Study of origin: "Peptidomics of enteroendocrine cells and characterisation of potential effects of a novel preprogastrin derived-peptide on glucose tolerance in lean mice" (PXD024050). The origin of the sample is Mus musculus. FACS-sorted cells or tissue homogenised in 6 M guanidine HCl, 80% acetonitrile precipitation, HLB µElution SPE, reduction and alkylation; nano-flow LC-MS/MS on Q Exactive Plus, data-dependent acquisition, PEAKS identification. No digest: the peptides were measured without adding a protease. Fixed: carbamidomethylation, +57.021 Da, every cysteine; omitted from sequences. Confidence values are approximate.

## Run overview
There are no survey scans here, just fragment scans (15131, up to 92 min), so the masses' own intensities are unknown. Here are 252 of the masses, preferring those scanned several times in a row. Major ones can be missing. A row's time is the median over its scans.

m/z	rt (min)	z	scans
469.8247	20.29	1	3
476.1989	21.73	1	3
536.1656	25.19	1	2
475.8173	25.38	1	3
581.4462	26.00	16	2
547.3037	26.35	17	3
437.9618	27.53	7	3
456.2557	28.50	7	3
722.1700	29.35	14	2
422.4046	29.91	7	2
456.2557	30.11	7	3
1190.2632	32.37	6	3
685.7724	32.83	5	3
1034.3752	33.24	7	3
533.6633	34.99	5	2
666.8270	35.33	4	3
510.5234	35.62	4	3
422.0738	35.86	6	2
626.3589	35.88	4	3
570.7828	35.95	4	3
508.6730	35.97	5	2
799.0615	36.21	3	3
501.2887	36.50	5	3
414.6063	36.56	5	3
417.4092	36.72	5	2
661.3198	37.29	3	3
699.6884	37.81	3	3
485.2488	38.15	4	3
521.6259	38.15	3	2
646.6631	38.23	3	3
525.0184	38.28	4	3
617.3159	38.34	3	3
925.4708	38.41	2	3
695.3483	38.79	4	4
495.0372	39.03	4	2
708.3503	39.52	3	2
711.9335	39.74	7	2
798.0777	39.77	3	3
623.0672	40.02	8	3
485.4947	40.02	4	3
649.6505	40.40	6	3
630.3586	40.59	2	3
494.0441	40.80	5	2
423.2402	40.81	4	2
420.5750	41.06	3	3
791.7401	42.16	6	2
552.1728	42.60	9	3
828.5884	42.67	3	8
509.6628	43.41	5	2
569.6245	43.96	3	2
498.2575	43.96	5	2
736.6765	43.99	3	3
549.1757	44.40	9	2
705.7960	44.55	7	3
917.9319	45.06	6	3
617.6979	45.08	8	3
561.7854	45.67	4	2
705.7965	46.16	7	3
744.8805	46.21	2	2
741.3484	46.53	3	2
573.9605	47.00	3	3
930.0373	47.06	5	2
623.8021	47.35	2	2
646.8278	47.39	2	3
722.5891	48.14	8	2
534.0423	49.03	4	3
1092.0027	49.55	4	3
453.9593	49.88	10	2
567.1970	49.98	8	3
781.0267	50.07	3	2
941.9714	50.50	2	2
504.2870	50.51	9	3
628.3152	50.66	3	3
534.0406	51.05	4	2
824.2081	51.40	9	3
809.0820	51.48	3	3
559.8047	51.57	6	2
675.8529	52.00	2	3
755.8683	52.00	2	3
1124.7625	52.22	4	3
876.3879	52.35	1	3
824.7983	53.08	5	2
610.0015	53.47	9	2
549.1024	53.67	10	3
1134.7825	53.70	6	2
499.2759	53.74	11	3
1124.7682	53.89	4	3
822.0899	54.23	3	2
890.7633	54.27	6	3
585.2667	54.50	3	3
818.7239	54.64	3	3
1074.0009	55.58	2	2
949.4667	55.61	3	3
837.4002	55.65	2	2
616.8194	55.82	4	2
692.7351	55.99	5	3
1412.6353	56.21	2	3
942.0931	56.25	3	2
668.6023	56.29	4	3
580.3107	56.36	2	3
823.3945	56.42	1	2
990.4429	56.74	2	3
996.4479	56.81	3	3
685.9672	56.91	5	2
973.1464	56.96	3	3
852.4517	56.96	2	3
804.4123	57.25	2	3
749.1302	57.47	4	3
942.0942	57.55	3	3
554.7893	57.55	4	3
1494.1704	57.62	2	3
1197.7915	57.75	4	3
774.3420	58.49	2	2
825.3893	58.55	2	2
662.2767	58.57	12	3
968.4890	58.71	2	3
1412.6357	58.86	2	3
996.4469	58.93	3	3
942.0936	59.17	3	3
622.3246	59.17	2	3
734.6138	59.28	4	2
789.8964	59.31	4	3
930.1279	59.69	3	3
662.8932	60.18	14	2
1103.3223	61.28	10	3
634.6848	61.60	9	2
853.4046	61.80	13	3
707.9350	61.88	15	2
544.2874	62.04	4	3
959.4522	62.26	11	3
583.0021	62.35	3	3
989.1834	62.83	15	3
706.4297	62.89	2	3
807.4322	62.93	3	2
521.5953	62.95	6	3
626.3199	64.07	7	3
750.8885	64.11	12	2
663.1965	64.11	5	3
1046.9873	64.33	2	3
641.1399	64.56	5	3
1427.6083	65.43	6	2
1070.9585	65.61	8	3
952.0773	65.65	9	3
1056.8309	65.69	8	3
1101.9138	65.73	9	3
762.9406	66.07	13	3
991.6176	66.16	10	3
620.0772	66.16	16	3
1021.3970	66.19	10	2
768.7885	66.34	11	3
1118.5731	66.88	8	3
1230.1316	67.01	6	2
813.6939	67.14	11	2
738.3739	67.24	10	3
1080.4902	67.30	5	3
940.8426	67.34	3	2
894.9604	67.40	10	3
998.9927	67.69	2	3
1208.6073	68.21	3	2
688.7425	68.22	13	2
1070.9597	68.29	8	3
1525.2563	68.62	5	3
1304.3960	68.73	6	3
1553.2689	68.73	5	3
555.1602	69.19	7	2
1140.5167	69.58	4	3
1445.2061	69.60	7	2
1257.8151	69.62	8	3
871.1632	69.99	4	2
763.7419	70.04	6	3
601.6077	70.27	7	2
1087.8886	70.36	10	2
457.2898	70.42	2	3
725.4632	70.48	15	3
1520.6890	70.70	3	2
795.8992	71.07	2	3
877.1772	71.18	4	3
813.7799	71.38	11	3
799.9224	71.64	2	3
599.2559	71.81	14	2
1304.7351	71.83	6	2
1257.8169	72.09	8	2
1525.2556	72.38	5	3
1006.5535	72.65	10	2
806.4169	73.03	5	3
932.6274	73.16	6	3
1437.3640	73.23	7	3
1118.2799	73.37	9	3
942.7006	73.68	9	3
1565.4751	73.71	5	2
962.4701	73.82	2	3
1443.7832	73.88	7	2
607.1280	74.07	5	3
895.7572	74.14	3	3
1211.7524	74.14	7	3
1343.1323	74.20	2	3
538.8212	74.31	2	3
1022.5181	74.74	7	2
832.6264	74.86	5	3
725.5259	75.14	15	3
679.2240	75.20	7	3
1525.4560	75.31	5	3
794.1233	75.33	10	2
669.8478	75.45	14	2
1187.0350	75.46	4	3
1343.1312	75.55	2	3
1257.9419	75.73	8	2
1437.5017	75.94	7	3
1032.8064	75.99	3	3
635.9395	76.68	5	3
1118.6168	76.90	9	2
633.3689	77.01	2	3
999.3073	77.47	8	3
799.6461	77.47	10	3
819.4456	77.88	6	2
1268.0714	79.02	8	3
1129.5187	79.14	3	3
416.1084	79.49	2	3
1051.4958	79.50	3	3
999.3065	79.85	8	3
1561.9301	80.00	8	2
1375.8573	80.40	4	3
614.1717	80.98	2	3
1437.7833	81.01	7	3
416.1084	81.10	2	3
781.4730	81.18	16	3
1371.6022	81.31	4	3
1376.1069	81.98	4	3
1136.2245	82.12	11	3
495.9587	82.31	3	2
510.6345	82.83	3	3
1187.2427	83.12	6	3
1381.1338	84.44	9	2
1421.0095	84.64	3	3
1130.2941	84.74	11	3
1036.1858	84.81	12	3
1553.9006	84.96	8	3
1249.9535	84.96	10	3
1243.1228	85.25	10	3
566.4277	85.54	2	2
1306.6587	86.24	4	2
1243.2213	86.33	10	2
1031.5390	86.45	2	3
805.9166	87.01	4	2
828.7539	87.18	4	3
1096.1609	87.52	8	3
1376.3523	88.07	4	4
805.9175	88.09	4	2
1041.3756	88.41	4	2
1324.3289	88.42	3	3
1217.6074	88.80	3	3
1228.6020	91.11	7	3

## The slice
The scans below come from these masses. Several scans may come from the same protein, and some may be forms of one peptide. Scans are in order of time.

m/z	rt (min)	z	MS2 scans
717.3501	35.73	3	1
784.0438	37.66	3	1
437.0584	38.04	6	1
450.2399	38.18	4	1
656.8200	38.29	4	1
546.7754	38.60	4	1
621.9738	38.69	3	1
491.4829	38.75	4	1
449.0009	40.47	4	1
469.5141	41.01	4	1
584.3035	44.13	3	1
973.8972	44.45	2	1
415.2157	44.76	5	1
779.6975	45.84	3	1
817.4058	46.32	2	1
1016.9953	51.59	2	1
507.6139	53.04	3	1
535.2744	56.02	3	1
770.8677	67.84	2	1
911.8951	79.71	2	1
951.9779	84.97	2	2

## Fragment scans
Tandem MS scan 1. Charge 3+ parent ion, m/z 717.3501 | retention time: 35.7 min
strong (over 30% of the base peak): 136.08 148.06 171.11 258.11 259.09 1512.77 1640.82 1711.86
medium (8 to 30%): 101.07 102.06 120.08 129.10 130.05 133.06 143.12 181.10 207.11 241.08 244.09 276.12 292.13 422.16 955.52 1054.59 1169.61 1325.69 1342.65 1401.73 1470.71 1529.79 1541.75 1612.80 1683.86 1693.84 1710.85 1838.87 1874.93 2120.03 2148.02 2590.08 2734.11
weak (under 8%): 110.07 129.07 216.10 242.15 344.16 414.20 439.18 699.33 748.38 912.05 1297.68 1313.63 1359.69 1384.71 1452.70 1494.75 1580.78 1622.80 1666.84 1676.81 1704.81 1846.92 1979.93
Fragment annotation:
148.06 y1
276.12 y2
439.18 y3
1979.93 y18
171.11 b2
242.15 b3
414.20 b5
955.52 b10
1054.59 b11
1169.61 b12
1297.68 b13
1384.71 b14
1512.77 b15
1640.82 b16
1711.86 b17
1874.93 b18
130.05 y1-H2O
258.11 y2-H2O
259.09 y2-NH3
422.16 y3-NH3
1494.75 b15-H2O
748.38 b15-NH3 2+
1622.80 b16-H2O
1693.84 b17-H2O
143.12 a2
1683.86 a17
1846.92 a18
129.07 int. AG
216.10 int. QS
244.09 int. DQ
292.13 int. YQ
344.16 int. QSQ
102.06 immonium E
136.08 immonium Y
Interpretation: VAAGDDKKGIVDQSQQAYQE
Estimated confidence: 99%
Alternative assignments: nothing close
From: 14-3-3 protein zeta/delta (Ywhaz, P63101)

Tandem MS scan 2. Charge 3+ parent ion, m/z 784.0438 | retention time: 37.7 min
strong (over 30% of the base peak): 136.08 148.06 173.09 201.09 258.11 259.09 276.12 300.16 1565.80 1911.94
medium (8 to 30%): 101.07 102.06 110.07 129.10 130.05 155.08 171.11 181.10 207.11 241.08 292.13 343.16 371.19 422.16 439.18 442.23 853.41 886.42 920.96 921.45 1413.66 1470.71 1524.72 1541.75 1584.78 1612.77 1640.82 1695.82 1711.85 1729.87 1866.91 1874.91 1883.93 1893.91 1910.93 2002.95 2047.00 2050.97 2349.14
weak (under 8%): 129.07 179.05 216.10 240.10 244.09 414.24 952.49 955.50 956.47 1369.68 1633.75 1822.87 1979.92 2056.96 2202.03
Compared with scan 1, this peptide measures about 200.08 Da heavier. Shared peaks include scan 1's y1, y2, y3 and y18. Shifted by that mass: scan 1's b2 to 371.19 (b4 here), b3 to 442.23 (b5 here), b14 to 1584.78 (b16 here), b17 to 1911.94 (b19 here).
Fragment annotation:
148.06 y1
276.12 y2
439.18 y3
1979.92 y18
2050.97 y19
201.09 b2
300.16 b3
371.19 b4
442.23 b5
1584.78 b16
920.96 b18 2+
1911.94 b19
956.47 b19 2+
130.05 y1-H2O
258.11 y2-H2O
259.09 y2-NH3
422.16 y3-NH3
1695.82 b17-NH3
1893.91 b19-H2O
173.09 a2
129.07 int. AG
171.11 int. VA
216.10 int. QS
244.09 int. DQ
292.13 int. YQ
343.16 int. VDQ
101.07 immonium Q
102.06 immonium E
136.08 immonium Y
Interpretation: AEVAAGDDKKGIVDQSQQAYQE
Estimated confidence: 90%
Alternative assignments: nothing close
From: 14-3-3 protein zeta/delta (Ywhaz, P63101)

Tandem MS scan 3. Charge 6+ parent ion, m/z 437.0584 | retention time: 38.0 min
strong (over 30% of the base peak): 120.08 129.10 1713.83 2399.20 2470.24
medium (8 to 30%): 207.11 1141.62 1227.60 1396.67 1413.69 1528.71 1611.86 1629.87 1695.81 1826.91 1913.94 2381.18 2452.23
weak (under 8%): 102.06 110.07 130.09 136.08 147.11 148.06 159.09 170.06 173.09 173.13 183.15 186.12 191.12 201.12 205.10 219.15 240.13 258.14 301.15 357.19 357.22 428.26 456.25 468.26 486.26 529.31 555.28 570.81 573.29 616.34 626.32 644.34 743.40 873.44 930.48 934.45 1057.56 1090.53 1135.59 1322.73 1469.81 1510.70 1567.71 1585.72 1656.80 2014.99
Fragment annotation:
147.11 y1
934.45 y7
1090.53 y8
1227.60 y9
1413.69 y10
1528.71 y11
1656.80 y12
1713.83 y13
1826.91 y14
1913.94 y15
2014.99 y16
1135.59 y18 2+
2399.20 y19
2470.24 y20
129.10 y1-H2O
130.09 y1-NH3
258.14 y2-H2O
1396.67 y10-NH3
1510.70 y11-H2O
1695.81 y13-H2O
2381.18 y19-H2O
2452.23 y20-H2O
191.12 a2
173.13 int. VT-CO
186.12 int. GK
201.12 int. VT
301.15 int. GKD
357.19 int. AER
357.22 int. RVT
456.25 int. AERV
102.06 immonium E
110.07 immonium H
120.08 immonium F
159.09 immonium W
Interpretation: FAERVTSLGKDWHRPCLKCEK
Estimated confidence: 99%
Alternative assignments: nothing close
From: Cysteine-rich protein 1 (Crip1, P63254)

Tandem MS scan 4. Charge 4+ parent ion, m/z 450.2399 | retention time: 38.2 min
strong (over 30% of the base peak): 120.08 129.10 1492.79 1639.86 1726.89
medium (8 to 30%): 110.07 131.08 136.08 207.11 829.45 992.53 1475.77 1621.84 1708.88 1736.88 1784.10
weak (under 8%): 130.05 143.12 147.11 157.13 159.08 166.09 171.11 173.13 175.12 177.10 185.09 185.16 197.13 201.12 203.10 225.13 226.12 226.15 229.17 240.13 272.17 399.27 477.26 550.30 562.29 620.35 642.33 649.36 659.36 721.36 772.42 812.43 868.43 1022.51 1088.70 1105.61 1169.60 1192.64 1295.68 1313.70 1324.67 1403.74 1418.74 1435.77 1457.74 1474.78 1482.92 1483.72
Fragment annotation:
175.12 y1
272.17 y2
659.36 y6
829.45 y8
992.53 y9
1105.61 y10
1192.64 y11
1435.77 y13
1492.79 y14
1639.86 y15
1726.89 y16
159.08 b2
1418.74 y13-NH3
1474.78 y14-H2O
1475.77 y14-NH3
1621.84 y15-H2O
1708.88 y16-H2O
131.08 a2
143.12 int. GL-CO
171.11 int. GL
173.13 int. SL-CO
201.12 int. SL
120.08 immonium F
136.08 immonium Y
Interpretation: ASFGSRSLYGLGSSRPR
Estimated confidence: 99%
Alternative assignments: nothing close
From: Keratin, type II cytoskeletal 7 (Krt7, Q9DCV7) (or a close relative)

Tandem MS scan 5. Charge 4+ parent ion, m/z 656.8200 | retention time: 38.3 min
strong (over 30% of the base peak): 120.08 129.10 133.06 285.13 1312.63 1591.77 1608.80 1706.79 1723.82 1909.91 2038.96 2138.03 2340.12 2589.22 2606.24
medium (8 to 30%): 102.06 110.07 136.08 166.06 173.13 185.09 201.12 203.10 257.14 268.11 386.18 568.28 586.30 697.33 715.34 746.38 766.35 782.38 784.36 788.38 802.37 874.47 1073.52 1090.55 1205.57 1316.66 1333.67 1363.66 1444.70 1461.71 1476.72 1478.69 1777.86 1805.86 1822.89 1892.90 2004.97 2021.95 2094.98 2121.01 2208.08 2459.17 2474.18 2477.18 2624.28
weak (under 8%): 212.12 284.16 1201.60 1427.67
Fragment annotation:
133.06 y1
746.38 y6
874.47 y7
1090.55 y9
1205.57 y10
1333.67 y11
1461.71 y12
1608.80 y13
1723.82 y14
1822.89 y15
1909.91 y16
2038.96 y17
2138.03 y18
2340.12 y20
2477.18 y21
285.13 b2
386.18 b3
586.30 b5
715.34 b6
802.37 b7
1073.52 y9-NH3
1444.70 y12-NH3
1591.77 y13-NH3
1706.79 y14-NH3
1805.86 y15-NH3
1892.90 y16-NH3
2021.95 y17-NH3
2121.01 y18-NH3
2459.17 y21-H2O
568.28 b5-H2O
697.33 b6-H2O
784.36 b7-H2O
2474.18 b21-H2O
257.14 a2
1312.63 parent 2+
173.13 int. TV-CO
185.09 int. TT-H2O
201.12 int. TV
203.10 int. TT
102.06 immonium E
110.07 immonium H
120.08 immonium F
Interpretation: FHTTVESVDFQKDSEKSRQEIN
Estimated confidence: 99%
Alternative assignments: nothing close
From: Serpin B12 (Serpinb12, Q9D7P9)

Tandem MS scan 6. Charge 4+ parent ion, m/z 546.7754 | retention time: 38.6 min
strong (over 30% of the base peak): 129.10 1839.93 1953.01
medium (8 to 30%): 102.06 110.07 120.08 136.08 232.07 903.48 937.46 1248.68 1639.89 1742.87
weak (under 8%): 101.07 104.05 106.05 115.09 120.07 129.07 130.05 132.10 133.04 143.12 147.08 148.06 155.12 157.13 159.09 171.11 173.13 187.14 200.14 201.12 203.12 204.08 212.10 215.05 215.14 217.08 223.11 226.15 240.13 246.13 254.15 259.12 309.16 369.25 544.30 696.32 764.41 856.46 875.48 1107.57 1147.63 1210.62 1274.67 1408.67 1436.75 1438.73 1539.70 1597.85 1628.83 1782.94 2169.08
Fragment annotation:
120.07 y1
937.46 y7
1628.83 y13
1742.87 y14
1839.93 y15
1953.01 y16
232.07 b2
102.06 y1-H2O
204.08 a2
212.10 int. PN
226.15 int. PK
110.07 immonium H
120.08 immonium F
133.04 immonium C(cam)
Interpretation: ACLPNLERVGHPKERCFT
Estimated confidence: 90%
Alternative assignments: nothing close
From: NADH-cytochrome b5 reductase 3 (Cyb5r3, Q9DCN2)

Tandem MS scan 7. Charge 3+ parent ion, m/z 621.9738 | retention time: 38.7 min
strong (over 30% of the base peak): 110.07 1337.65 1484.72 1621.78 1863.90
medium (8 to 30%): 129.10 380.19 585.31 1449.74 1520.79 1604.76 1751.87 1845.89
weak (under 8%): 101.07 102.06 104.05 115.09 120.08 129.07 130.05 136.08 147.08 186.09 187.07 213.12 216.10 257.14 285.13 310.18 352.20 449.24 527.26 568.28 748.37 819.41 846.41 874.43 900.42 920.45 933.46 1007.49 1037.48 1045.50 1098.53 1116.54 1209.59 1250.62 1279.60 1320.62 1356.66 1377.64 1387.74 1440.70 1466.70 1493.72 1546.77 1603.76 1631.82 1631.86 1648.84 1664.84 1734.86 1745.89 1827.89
Fragment annotation:
147.08 y1
585.31 y6
748.37 y7
819.41 y8
920.45 y9
1007.49 y10
1250.62 y12
1337.65 y13
1484.72 y14
1621.78 y15
1734.86 y16
130.05 b1
380.19 b3
527.26 b4
1045.50 b9
1116.54 b10
1279.60 b11
129.07 y1-H2O
568.28 y6-NH3
1320.62 y13-NH3
1466.70 y14-H2O
1603.76 y15-H2O
1604.76 y15-NH3
1098.53 b10-H2O
102.06 a1
352.20 a3
1863.90 parent
257.14 int. HF-CO
285.13 int. HF
101.07 immonium Q
110.07 immonium H
120.08 immonium F
136.08 immonium Y
Interpretation: [Acetyl]-SIHFSSRSTAYPGRGAQ
Estimated confidence: 99%
Alternative assignments: nothing close
From: Keratin, type II cytoskeletal 7 (Krt7, Q9DCV7) (or a close relative)

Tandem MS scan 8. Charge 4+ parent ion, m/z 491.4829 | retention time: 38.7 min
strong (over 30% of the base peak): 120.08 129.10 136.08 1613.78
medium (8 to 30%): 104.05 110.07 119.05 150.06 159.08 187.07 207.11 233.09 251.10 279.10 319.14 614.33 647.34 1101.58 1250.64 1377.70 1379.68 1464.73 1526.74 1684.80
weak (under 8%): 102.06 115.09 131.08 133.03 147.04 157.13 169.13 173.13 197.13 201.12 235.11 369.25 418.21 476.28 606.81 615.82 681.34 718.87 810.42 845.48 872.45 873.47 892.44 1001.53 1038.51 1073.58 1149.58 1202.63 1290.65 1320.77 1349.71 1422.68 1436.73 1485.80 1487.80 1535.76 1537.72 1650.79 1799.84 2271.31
Fragment annotation:
150.06 y1
892.44 y7
1149.58 y9
1250.64 y10
1379.68 y11
1526.74 y12
1613.78 y13
1684.80 y14
1799.84 y15
279.10 b2
681.34 y11-H2O 2+
251.10 a2
131.08 int. AS-CO
159.08 int. AS
187.07 int. DA
207.11 int. SF-CO
235.11 int. SF
102.06 immonium E
104.05 immonium M
120.08 immonium F
136.08 immonium Y
Interpretation: YDASFETKESRKEELM
Estimated confidence: 98%
Alternative assignments: nothing close
From: Destrin (Dstn, Q9R0P5)

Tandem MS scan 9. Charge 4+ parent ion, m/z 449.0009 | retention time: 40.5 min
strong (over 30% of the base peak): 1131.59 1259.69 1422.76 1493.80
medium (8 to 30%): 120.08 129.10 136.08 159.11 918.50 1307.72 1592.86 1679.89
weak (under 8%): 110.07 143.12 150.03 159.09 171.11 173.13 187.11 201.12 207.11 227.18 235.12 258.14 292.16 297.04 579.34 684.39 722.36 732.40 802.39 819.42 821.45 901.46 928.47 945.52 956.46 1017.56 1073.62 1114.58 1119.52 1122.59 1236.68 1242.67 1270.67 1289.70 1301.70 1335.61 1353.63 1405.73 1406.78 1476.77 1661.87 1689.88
Fragment annotation:
819.42 y7
1017.56 y9
1131.59 y10
1259.69 y11
1422.76 y12
1493.80 y13
1592.86 y14
1679.89 y15
201.12 b2
802.39 y7-NH3
901.46 y8-NH3
1114.58 y10-NH3
1242.67 y11-NH3
1405.73 y12-NH3
1476.77 y13-NH3
1661.87 y15-H2O
173.13 a2
143.12 int. VA-CO
159.11 int. SV-CO
171.11 int. VA
187.11 int. SV
258.14 int. SVA
292.16 int. YK
136.08 immonium Y
159.09 immonium W
Interpretation: LSVAYKNVVGARRSSW
Estimated confidence: 99%
Alternative assignments: nothing close
From: 14-3-3 protein zeta/delta (Ywhaz, P63101) (or a close relative)

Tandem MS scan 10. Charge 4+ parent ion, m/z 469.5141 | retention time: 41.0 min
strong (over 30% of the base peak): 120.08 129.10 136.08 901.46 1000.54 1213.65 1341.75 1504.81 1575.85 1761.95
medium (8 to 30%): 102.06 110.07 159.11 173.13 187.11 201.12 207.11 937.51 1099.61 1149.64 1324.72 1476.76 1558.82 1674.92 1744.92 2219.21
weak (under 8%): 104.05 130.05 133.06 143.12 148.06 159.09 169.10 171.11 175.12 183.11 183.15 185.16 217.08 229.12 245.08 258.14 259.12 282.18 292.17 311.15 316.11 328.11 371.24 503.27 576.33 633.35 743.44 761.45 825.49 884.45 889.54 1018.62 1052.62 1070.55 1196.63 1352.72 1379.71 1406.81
Fragment annotation:
175.12 y1
503.27 y4
1000.54 y9
1099.61 y10
1213.65 y11
1341.75 y12
1504.81 y13
1575.85 y14
1674.92 y15
1761.95 y16
201.12 b2
884.45 y8-NH3
1196.63 y11-NH3
1324.72 y12-NH3
1558.82 y14-NH3
1744.92 y16-NH3
183.11 b2-H2O
282.18 b3-H2O
173.13 a2
143.12 int. VA-CO
159.11 int. SV-CO
169.10 int. SV-H2O
171.11 int. VA
187.11 int. SV
258.14 int. SVA
292.17 int. YK
136.08 immonium Y
159.09 immonium W
Interpretation: LSVAYKNVVGGQRAAWR
Estimated confidence: 99%
Alternative assignments: nothing close
From: 14-3-3 protein sigma (Sfn, O70456)

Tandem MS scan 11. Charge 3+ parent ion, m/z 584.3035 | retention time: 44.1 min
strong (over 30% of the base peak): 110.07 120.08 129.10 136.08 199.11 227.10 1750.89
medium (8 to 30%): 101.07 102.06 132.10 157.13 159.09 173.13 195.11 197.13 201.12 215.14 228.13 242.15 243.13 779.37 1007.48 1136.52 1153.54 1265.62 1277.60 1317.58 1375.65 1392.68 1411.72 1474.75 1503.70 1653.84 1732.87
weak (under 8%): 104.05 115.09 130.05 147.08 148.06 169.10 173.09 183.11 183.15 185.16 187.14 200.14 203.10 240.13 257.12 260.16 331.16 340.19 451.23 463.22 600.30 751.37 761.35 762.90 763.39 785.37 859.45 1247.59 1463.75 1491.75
Fragment annotation:
132.10 y1
260.16 y2
859.45 y7
1411.72 y12
762.90 y13 2+
1653.84 y14
227.10 b2
340.19 b3
779.37 b7
1007.48 b9
1136.52 b10
1392.68 b12
1491.75 b13
242.15 y2-H2O
243.13 y2-NH3
761.35 b7-H2O
1247.59 b11-NH3
1375.65 b12-NH3
199.11 a2
751.37 a7
1463.75 a13
1750.89 parent
101.07 immonium Q
102.06 immonium E
110.07 immonium H
Interpretation: PEINTSHLDEKQVQL
Estimated confidence: 99%
Alternative assignments: nothing close
From: Isopentenyl-diphosphate Delta-isomerase 1 (Idi1, P58044)

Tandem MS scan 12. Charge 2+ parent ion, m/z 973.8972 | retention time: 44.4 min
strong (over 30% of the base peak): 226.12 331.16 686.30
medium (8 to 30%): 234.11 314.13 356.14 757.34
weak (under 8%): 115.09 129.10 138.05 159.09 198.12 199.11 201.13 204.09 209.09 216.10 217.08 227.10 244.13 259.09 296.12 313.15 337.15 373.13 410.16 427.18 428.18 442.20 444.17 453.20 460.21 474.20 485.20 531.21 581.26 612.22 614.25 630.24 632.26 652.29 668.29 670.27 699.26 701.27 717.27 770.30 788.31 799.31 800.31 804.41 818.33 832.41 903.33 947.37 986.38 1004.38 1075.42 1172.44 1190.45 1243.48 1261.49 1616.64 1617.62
Fragment annotation:
234.11 y2
331.16 y3
460.21 y4
686.30 y6
757.34 y7
474.20 b4
632.26 b6
818.33 b8
947.37 b9
1004.38 b10
1190.45 b12
1261.49 b13
1616.64 b16
216.10 y2-H2O
217.08 y2-NH3
313.15 y3-H2O
314.13 y3-NH3
442.20 y4-H2O
668.29 y6-H2O
614.25 b6-H2O
800.31 b8-H2O
986.38 b10-H2O
1172.44 b12-H2O
1243.48 b13-H2O
198.12 int. PQ-CO
199.11 int. PE-CO
209.09 int. PE-H2O
226.12 int. PQ
227.10 int. PE
259.09 int. EE
356.14 int. PEE
373.13 int. GEEG
427.18 int. EAPE
453.20 int. PEEP
581.26 int. PEEPQ
159.09 immonium W
Interpretation: WTADSAGEEGGEAPEEPQS
Estimated confidence: 99%
Alternative assignments: nothing close
From: 14-3-3 protein sigma (Sfn, O70456)

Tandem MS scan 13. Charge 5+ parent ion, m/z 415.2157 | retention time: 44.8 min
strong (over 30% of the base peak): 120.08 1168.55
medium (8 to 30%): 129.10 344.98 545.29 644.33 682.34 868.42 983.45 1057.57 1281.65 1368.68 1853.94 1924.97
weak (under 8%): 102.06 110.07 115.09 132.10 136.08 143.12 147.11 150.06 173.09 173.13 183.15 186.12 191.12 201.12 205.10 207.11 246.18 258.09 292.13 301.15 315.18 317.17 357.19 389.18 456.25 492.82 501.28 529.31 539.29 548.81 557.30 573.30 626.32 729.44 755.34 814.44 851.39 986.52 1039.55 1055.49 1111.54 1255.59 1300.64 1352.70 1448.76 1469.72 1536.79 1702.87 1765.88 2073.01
Compared with scan 3, this peptide measures about 545.26 Da lighter. Shifted by that mass: scan 3's y7 to 389.18 (y3 here), y9 to 682.34 (y5 here), y10 to 868.42 (y6 here), y11 to 983.45 (y7 here), y12 to 1111.54 (y8 here).
Fragment annotation:
132.10 y1
292.13 y2
389.18 y3
545.29 y4
682.34 y5
868.42 y6
983.45 y7
1111.54 y8
1281.65 y10
1368.68 y11
1469.72 y12
1853.94 y15
1924.97 y16
851.39 y6-NH3
191.12 a2
173.13 int. VT-CO
186.12 int. GK
201.12 int. VT
258.09 int. PC
301.15 int. GKD
357.19 int. AER
456.25 int. AERV
102.06 immonium E
110.07 immonium H
120.08 immonium F
Interpretation: FAERVTSLGKDWHRPCL
Estimated confidence: 99%
Alternative assignments: nothing close
From: Cysteine-rich protein 1 (Crip1, P63254)

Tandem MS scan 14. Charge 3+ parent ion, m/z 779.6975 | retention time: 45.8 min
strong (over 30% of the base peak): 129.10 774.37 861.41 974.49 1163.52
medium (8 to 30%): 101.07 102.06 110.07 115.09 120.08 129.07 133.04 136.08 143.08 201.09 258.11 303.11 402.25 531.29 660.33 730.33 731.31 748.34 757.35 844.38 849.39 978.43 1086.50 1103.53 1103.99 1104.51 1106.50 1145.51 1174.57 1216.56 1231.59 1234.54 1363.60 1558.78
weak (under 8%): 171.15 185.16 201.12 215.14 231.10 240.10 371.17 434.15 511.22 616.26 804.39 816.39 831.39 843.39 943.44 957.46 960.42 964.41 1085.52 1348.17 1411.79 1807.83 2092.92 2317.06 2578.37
Fragment annotation:
402.25 y3
531.29 y4
660.33 y5
774.37 y6
861.41 y7
974.49 y8
1103.53 y9
1174.57 y10
1231.59 y11
143.08 b2
303.11 b3
434.15 b4
748.34 b7
849.39 b8
978.43 b9
1106.50 b10
1163.52 b11
1363.60 b13
757.35 y6-NH3
843.39 y7-H2O
844.38 y7-NH3
957.46 y8-NH3
1085.52 y9-H2O
1086.50 y9-NH3
730.33 b7-H2O
831.39 b8-H2O
960.42 b9-H2O
1145.51 b11-H2O
115.09 a2
129.07 int. GA
201.09 int. AE
201.12 int. VT
231.10 int. TE
240.10 int. EQ-H2O
258.11 int. EQ
102.06 immonium E
133.04 immonium C(cam)
Interpretation: AACMKSVTEQGAELSNEERNL
Estimated confidence: 99%
Alternative assignments: nothing close
From: 14-3-3 protein zeta/delta (Ywhaz, P63101)

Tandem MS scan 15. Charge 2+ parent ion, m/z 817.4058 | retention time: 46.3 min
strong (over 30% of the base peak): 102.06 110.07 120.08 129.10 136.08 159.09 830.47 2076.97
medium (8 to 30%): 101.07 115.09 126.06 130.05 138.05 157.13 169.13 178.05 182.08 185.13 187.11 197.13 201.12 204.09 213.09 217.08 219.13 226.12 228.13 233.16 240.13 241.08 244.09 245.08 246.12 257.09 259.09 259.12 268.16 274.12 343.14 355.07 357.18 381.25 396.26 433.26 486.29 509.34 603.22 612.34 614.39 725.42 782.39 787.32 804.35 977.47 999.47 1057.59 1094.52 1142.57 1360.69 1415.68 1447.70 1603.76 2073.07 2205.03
Fragment annotation:
219.13 y2
486.29 y5
614.39 y6
830.47 y8
1057.59 y10
1360.69 y13
274.12 b2
804.35 b7
1415.68 b13
201.12 y2-H2O
725.42 y7-H2O
343.14 b3-H2O
787.32 b7-NH3
246.12 a2
268.16 int. PVA
357.18 int. ENL
381.25 int. PVAI
396.26 int. KPVA
102.06 immonium E
159.09 immonium W
Interpretation: WSSSENLSEKPVAIS
Estimated confidence: 90%
Alternative assignments: nothing close
From: Serpin B12 (Serpinb12, Q9D7P9)

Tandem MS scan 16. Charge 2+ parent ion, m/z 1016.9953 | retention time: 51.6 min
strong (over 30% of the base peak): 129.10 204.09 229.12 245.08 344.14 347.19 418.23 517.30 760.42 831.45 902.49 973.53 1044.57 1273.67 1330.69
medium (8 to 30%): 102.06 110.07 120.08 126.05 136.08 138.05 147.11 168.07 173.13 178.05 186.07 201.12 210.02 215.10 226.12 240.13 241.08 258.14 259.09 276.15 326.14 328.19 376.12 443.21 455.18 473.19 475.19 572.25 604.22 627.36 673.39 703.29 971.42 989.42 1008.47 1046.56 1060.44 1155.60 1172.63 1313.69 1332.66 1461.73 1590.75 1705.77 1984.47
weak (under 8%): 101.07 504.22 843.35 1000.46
Fragment annotation:
147.11 y1
276.15 y2
347.19 y3
418.23 y4
517.30 y5
673.39 y7
760.42 y8
831.45 y9
902.49 y10
973.53 y11
1044.57 y12
1172.63 y13
1273.67 y14
1330.69 y15
1461.73 y16
229.12 b2
328.19 b3
443.21 b4
572.25 b5
703.29 b6
989.42 b9
129.10 y1-H2O
258.14 y2-H2O
1155.60 y13-NH3
843.35 b8-H2O
971.42 b9-H2O
201.12 a2
1008.47 parent-NH3 2+
215.10 int. VD
245.08 int. DE
326.14 int. EVD-H2O
344.14 int. EVD
376.12 int. DEM
473.19 int. EVDE
475.19 int. VDEM
101.07 immonium Q
102.06 immonium E
Interpretation: VEVDEMGTQAAAASGVVAAEK
Estimated confidence: 99%
Alternative assignments: nothing close
From: Serpin B12 (Serpinb12, Q9D7P9)

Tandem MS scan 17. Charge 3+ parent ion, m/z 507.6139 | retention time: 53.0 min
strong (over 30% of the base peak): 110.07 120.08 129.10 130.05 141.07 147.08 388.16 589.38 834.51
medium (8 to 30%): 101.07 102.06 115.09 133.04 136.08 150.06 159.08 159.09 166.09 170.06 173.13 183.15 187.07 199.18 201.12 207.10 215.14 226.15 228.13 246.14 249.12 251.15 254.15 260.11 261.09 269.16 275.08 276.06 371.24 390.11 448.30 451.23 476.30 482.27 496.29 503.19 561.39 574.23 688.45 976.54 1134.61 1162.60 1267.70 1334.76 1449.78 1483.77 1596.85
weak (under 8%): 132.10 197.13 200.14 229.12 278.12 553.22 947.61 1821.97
Fragment annotation:
147.08 y1
246.14 y2
496.29 y4
834.51 y7
947.61 y8
1334.76 y11
1449.78 y12
187.07 b2
574.23 b5
1162.60 b10
130.05 y1-NH3
228.13 y2-H2O
229.12 y2-NH3
159.08 a2
1134.61 a10
388.16 int. CNL
390.11 int. DCN
476.30 int. PKLH
503.19 int. DCNL
589.38 int. PKLHI
688.45 int. PKLHIV
101.07 immonium Q
110.07 immonium H
133.04 immonium C(cam)
Interpretation: ADCNLLPKLHIVQ
Estimated confidence: 99%
Alternative assignments: nothing close
From: Chloride intracellular channel protein 1 (Clic1, Q9Z1Q5)

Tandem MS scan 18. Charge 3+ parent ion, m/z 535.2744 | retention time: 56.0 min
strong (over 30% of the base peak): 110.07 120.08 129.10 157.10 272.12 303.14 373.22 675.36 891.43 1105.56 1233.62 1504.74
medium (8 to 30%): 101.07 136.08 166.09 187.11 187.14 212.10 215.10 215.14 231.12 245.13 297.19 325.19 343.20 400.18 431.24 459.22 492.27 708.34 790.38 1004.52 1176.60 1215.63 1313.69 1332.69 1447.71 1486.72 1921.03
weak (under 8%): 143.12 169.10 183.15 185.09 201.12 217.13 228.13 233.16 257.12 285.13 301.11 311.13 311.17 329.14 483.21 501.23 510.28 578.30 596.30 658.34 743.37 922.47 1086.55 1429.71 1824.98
Fragment annotation:
166.09 y1
303.14 y2
431.24 y3
578.30 y4
675.36 y5
790.38 y6
891.43 y7
1004.52 y8
1105.56 y9
1176.60 y10
1233.62 y11
1332.69 y12
1447.71 y13
1504.74 y14
157.10 b2
272.12 b3
285.13 y2-H2O
1429.71 y13-H2O
1486.72 y14-H2O
129.10 a2
187.11 int. DV-CO
187.14 int. TI-CO
215.10 int. DV
215.14 int. TI
217.13 int. PF-CO
228.13 int. VGA
245.13 int. PF
329.14 int. GDVG
343.20 int. GATI
373.22 int. PFK
510.28 int. PFKH
110.07 immonium H
120.08 immonium F
Interpretation: VGDVGATITDPFKHF
Estimated confidence: 99%
Alternative assignments: nothing close
From: Destrin (Dstn, Q9R0P5)

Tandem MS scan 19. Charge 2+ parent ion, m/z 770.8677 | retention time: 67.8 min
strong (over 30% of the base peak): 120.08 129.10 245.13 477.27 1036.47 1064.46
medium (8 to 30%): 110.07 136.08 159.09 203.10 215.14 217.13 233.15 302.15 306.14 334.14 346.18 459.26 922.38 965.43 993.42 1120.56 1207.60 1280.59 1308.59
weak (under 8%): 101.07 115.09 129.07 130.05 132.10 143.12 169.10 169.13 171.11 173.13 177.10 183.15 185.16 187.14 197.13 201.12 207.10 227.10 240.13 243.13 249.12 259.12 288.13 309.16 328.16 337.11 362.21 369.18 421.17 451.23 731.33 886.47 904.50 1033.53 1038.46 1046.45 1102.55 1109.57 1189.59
Fragment annotation:
132.10 y1
233.15 y2
477.27 y4
1033.53 y9
1120.56 y10
1207.60 y11
130.05 b1
334.14 b3
421.17 b4
922.38 b8
993.42 b9
1064.46 b10
1308.59 b12
215.14 y2-H2O
362.21 y3-H2O
459.26 y4-H2O
1102.55 y10-H2O
1189.59 y11-H2O
1046.45 b10-H2O
306.14 a3
965.43 a9
1036.47 a10
1280.59 a12
169.10 int. AP
217.13 int. PF-CO
240.13 int. AAP
245.13 int. PF
249.12 int. FT
328.16 int. PFT-H2O
346.18 int. PFT
120.08 immonium F
Interpretation: [Acetyl]-SGFSSEERAAPFTL
Estimated confidence: 99%
Alternative assignments: nothing close
From: Inorganic pyrophosphatase (Ppa1, Q9D819)

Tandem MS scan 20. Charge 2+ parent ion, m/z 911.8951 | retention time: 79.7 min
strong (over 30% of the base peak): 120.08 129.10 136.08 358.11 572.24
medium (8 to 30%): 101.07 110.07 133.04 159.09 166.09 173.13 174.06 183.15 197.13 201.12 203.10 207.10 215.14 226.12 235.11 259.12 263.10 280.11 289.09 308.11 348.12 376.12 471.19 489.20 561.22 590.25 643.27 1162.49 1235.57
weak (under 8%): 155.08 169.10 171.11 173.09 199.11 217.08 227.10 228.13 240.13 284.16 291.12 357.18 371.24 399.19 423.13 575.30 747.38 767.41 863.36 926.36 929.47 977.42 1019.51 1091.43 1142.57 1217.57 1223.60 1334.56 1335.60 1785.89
Fragment annotation:
166.09 y1
863.36 y6
977.42 y7
1162.49 y9
174.06 b1
289.09 b2
376.12 b3
489.20 b4
590.25 b5
1235.57 b11
263.10 y2-H2O
358.11 b3-H2O
471.19 b4-H2O
572.24 b5-H2O
643.27 b6-H2O
1217.57 b11-H2O
348.12 a3
155.08 int. TA-H2O
173.09 int. TA
173.13 int. SL-CO
197.13 int. LT-H2O
201.12 int. SL
215.14 int. LT
280.11 int. FC-CO
308.11 int. FC
423.13 int. CFD
120.08 immonium F
133.04 immonium C(cam)
Interpretation: [Acetyl]-MDSLTAANNKFCFDF
Estimated confidence: 99%
Alternative assignments: nothing close
From: Serpin B12 (Serpinb12, Q9D7P9)

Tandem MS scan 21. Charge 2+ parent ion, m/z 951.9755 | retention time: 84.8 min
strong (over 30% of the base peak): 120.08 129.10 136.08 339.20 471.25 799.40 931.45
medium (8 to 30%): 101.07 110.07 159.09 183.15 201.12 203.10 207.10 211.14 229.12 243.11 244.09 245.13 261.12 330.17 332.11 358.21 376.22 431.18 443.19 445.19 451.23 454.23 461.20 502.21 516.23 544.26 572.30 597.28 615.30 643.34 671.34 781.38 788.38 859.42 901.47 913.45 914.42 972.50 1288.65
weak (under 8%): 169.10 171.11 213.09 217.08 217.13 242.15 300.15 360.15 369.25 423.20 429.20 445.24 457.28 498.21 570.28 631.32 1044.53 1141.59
Fragment annotation:
261.12 y2
471.25 y4
572.30 y5
931.45 y8
1044.53 y9
1288.65 y11
431.18 b4
544.26 b5
615.30 b6
859.42 b8
972.50 b9
243.11 y2-H2O
244.09 y2-NH3
454.23 y4-NH3
913.45 y8-H2O
914.42 y8-NH3
597.28 b6-H2O
169.10 int. AP
183.15 int. IP-CO
201.12 int. DI-CO
211.14 int. IP
213.09 int. PD
217.08 int. DT
217.13 int. PF-CO
229.12 int. DI
242.15 int. LQ
245.13 int. PF
300.15 int. DIA
330.17 int. TDI
332.11 int. DTD
339.20 int. PLQ
358.21 int. PFI
360.15 int. PDF
445.19 int. DTDI
461.20 int. PDFT
671.34 int. PDFTPL
101.07 immonium Q
120.08 immonium F
Interpretation: VDTDIAPFIPDFTPLQN
Estimated confidence: 99%
Alternative assignments: nothing close
From: Protein LEG1 homolog (Leg1, Q8C6C9)

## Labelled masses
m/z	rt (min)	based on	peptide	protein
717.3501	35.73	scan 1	VAAGDDKKGIVDQSQQAYQE	Ywhaz
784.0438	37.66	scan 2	AEVAAGDDKKGIVDQSQQAYQE	Ywhaz
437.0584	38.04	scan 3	FAERVTSLGKDWHRPCLKCEK	Crip1
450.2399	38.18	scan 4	ASFGSRSLYGLGSSRPR	Krt7 (or a close relative)
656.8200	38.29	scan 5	FHTTVESVDFQKDSEKSRQEIN	Serpinb12
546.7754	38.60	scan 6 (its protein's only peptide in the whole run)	ACLPNLERVGHPKERCFT	Cyb5r3 (rests on one peptide)
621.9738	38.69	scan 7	[Acetyl]-SIHFSSRSTAYPGRGAQ	Krt7 (or a close relative)
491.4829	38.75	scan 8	YDASFETKESRKEELM	Dstn
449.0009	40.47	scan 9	LSVAYKNVVGARRSSW	Ywhaz (or a close relative)
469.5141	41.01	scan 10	LSVAYKNVVGGQRAAWR	Sfn
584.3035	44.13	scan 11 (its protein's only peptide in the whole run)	PEINTSHLDEKQVQL	Idi1 (rests on one peptide)
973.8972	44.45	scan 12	WTADSAGEEGGEAPEEPQS	Sfn
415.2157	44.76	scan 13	FAERVTSLGKDWHRPCL	Crip1
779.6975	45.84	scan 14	AACMKSVTEQGAELSNEERNL	Ywhaz
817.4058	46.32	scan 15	WSSSENLSEKPVAIS	Serpinb12
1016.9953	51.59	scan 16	VEVDEMGTQAAAASGVVAAEK	Serpinb12
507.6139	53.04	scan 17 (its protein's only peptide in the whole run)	ADCNLLPKLHIVQ	Clic1 (rests on one peptide)
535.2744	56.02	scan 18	VGDVGATITDPFKHF	Dstn
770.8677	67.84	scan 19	[Acetyl]-SGFSSEERAAPFTL	Ppa1
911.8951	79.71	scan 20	[Acetyl]-MDSLTAANNKFCFDF	Serpinb12
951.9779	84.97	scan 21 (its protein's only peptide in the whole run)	VDTDIAPFIPDFTPLQN	Leg1 (rests on one peptide)

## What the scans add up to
- Scans 1, 2, 9 and 14: 4 peptides of 14-3-3 protein zeta/delta (Ywhaz, P63101). These scans cover residues 23-59 and 130-151 of its 245 residues. 1 of the peptides could also come from a close relative.
- Scans 3 and 13: 2 peptides of Cysteine-rich protein 1 (Crip1, P63254). These scans cover residues 13-33 of its 77 residues.
- Scans 4 and 7: 2 peptides of Keratin, type II cytoskeletal 7 (Krt7, Q9DCV7). These scans cover residues 2-18 and 26-42 of its 457 residues.
- Scans 5, 15, 16 and 20: 4 peptides of Serpin B12 (Serpinb12, Q9D7P9). These scans cover residues 1-15, 156-177, 302-316 and 368-388 of its 423 residues.
- Scans 8 and 18: 2 peptides of Destrin (Dstn, Q9R0P5). These scans cover residues 57-71 and 85-100 of its 165 residues.
- Scans 10 and 12: 2 peptides of 14-3-3 protein sigma (Sfn, O70456). These scans cover residues 44-60 and 230-248 of its 248 residues.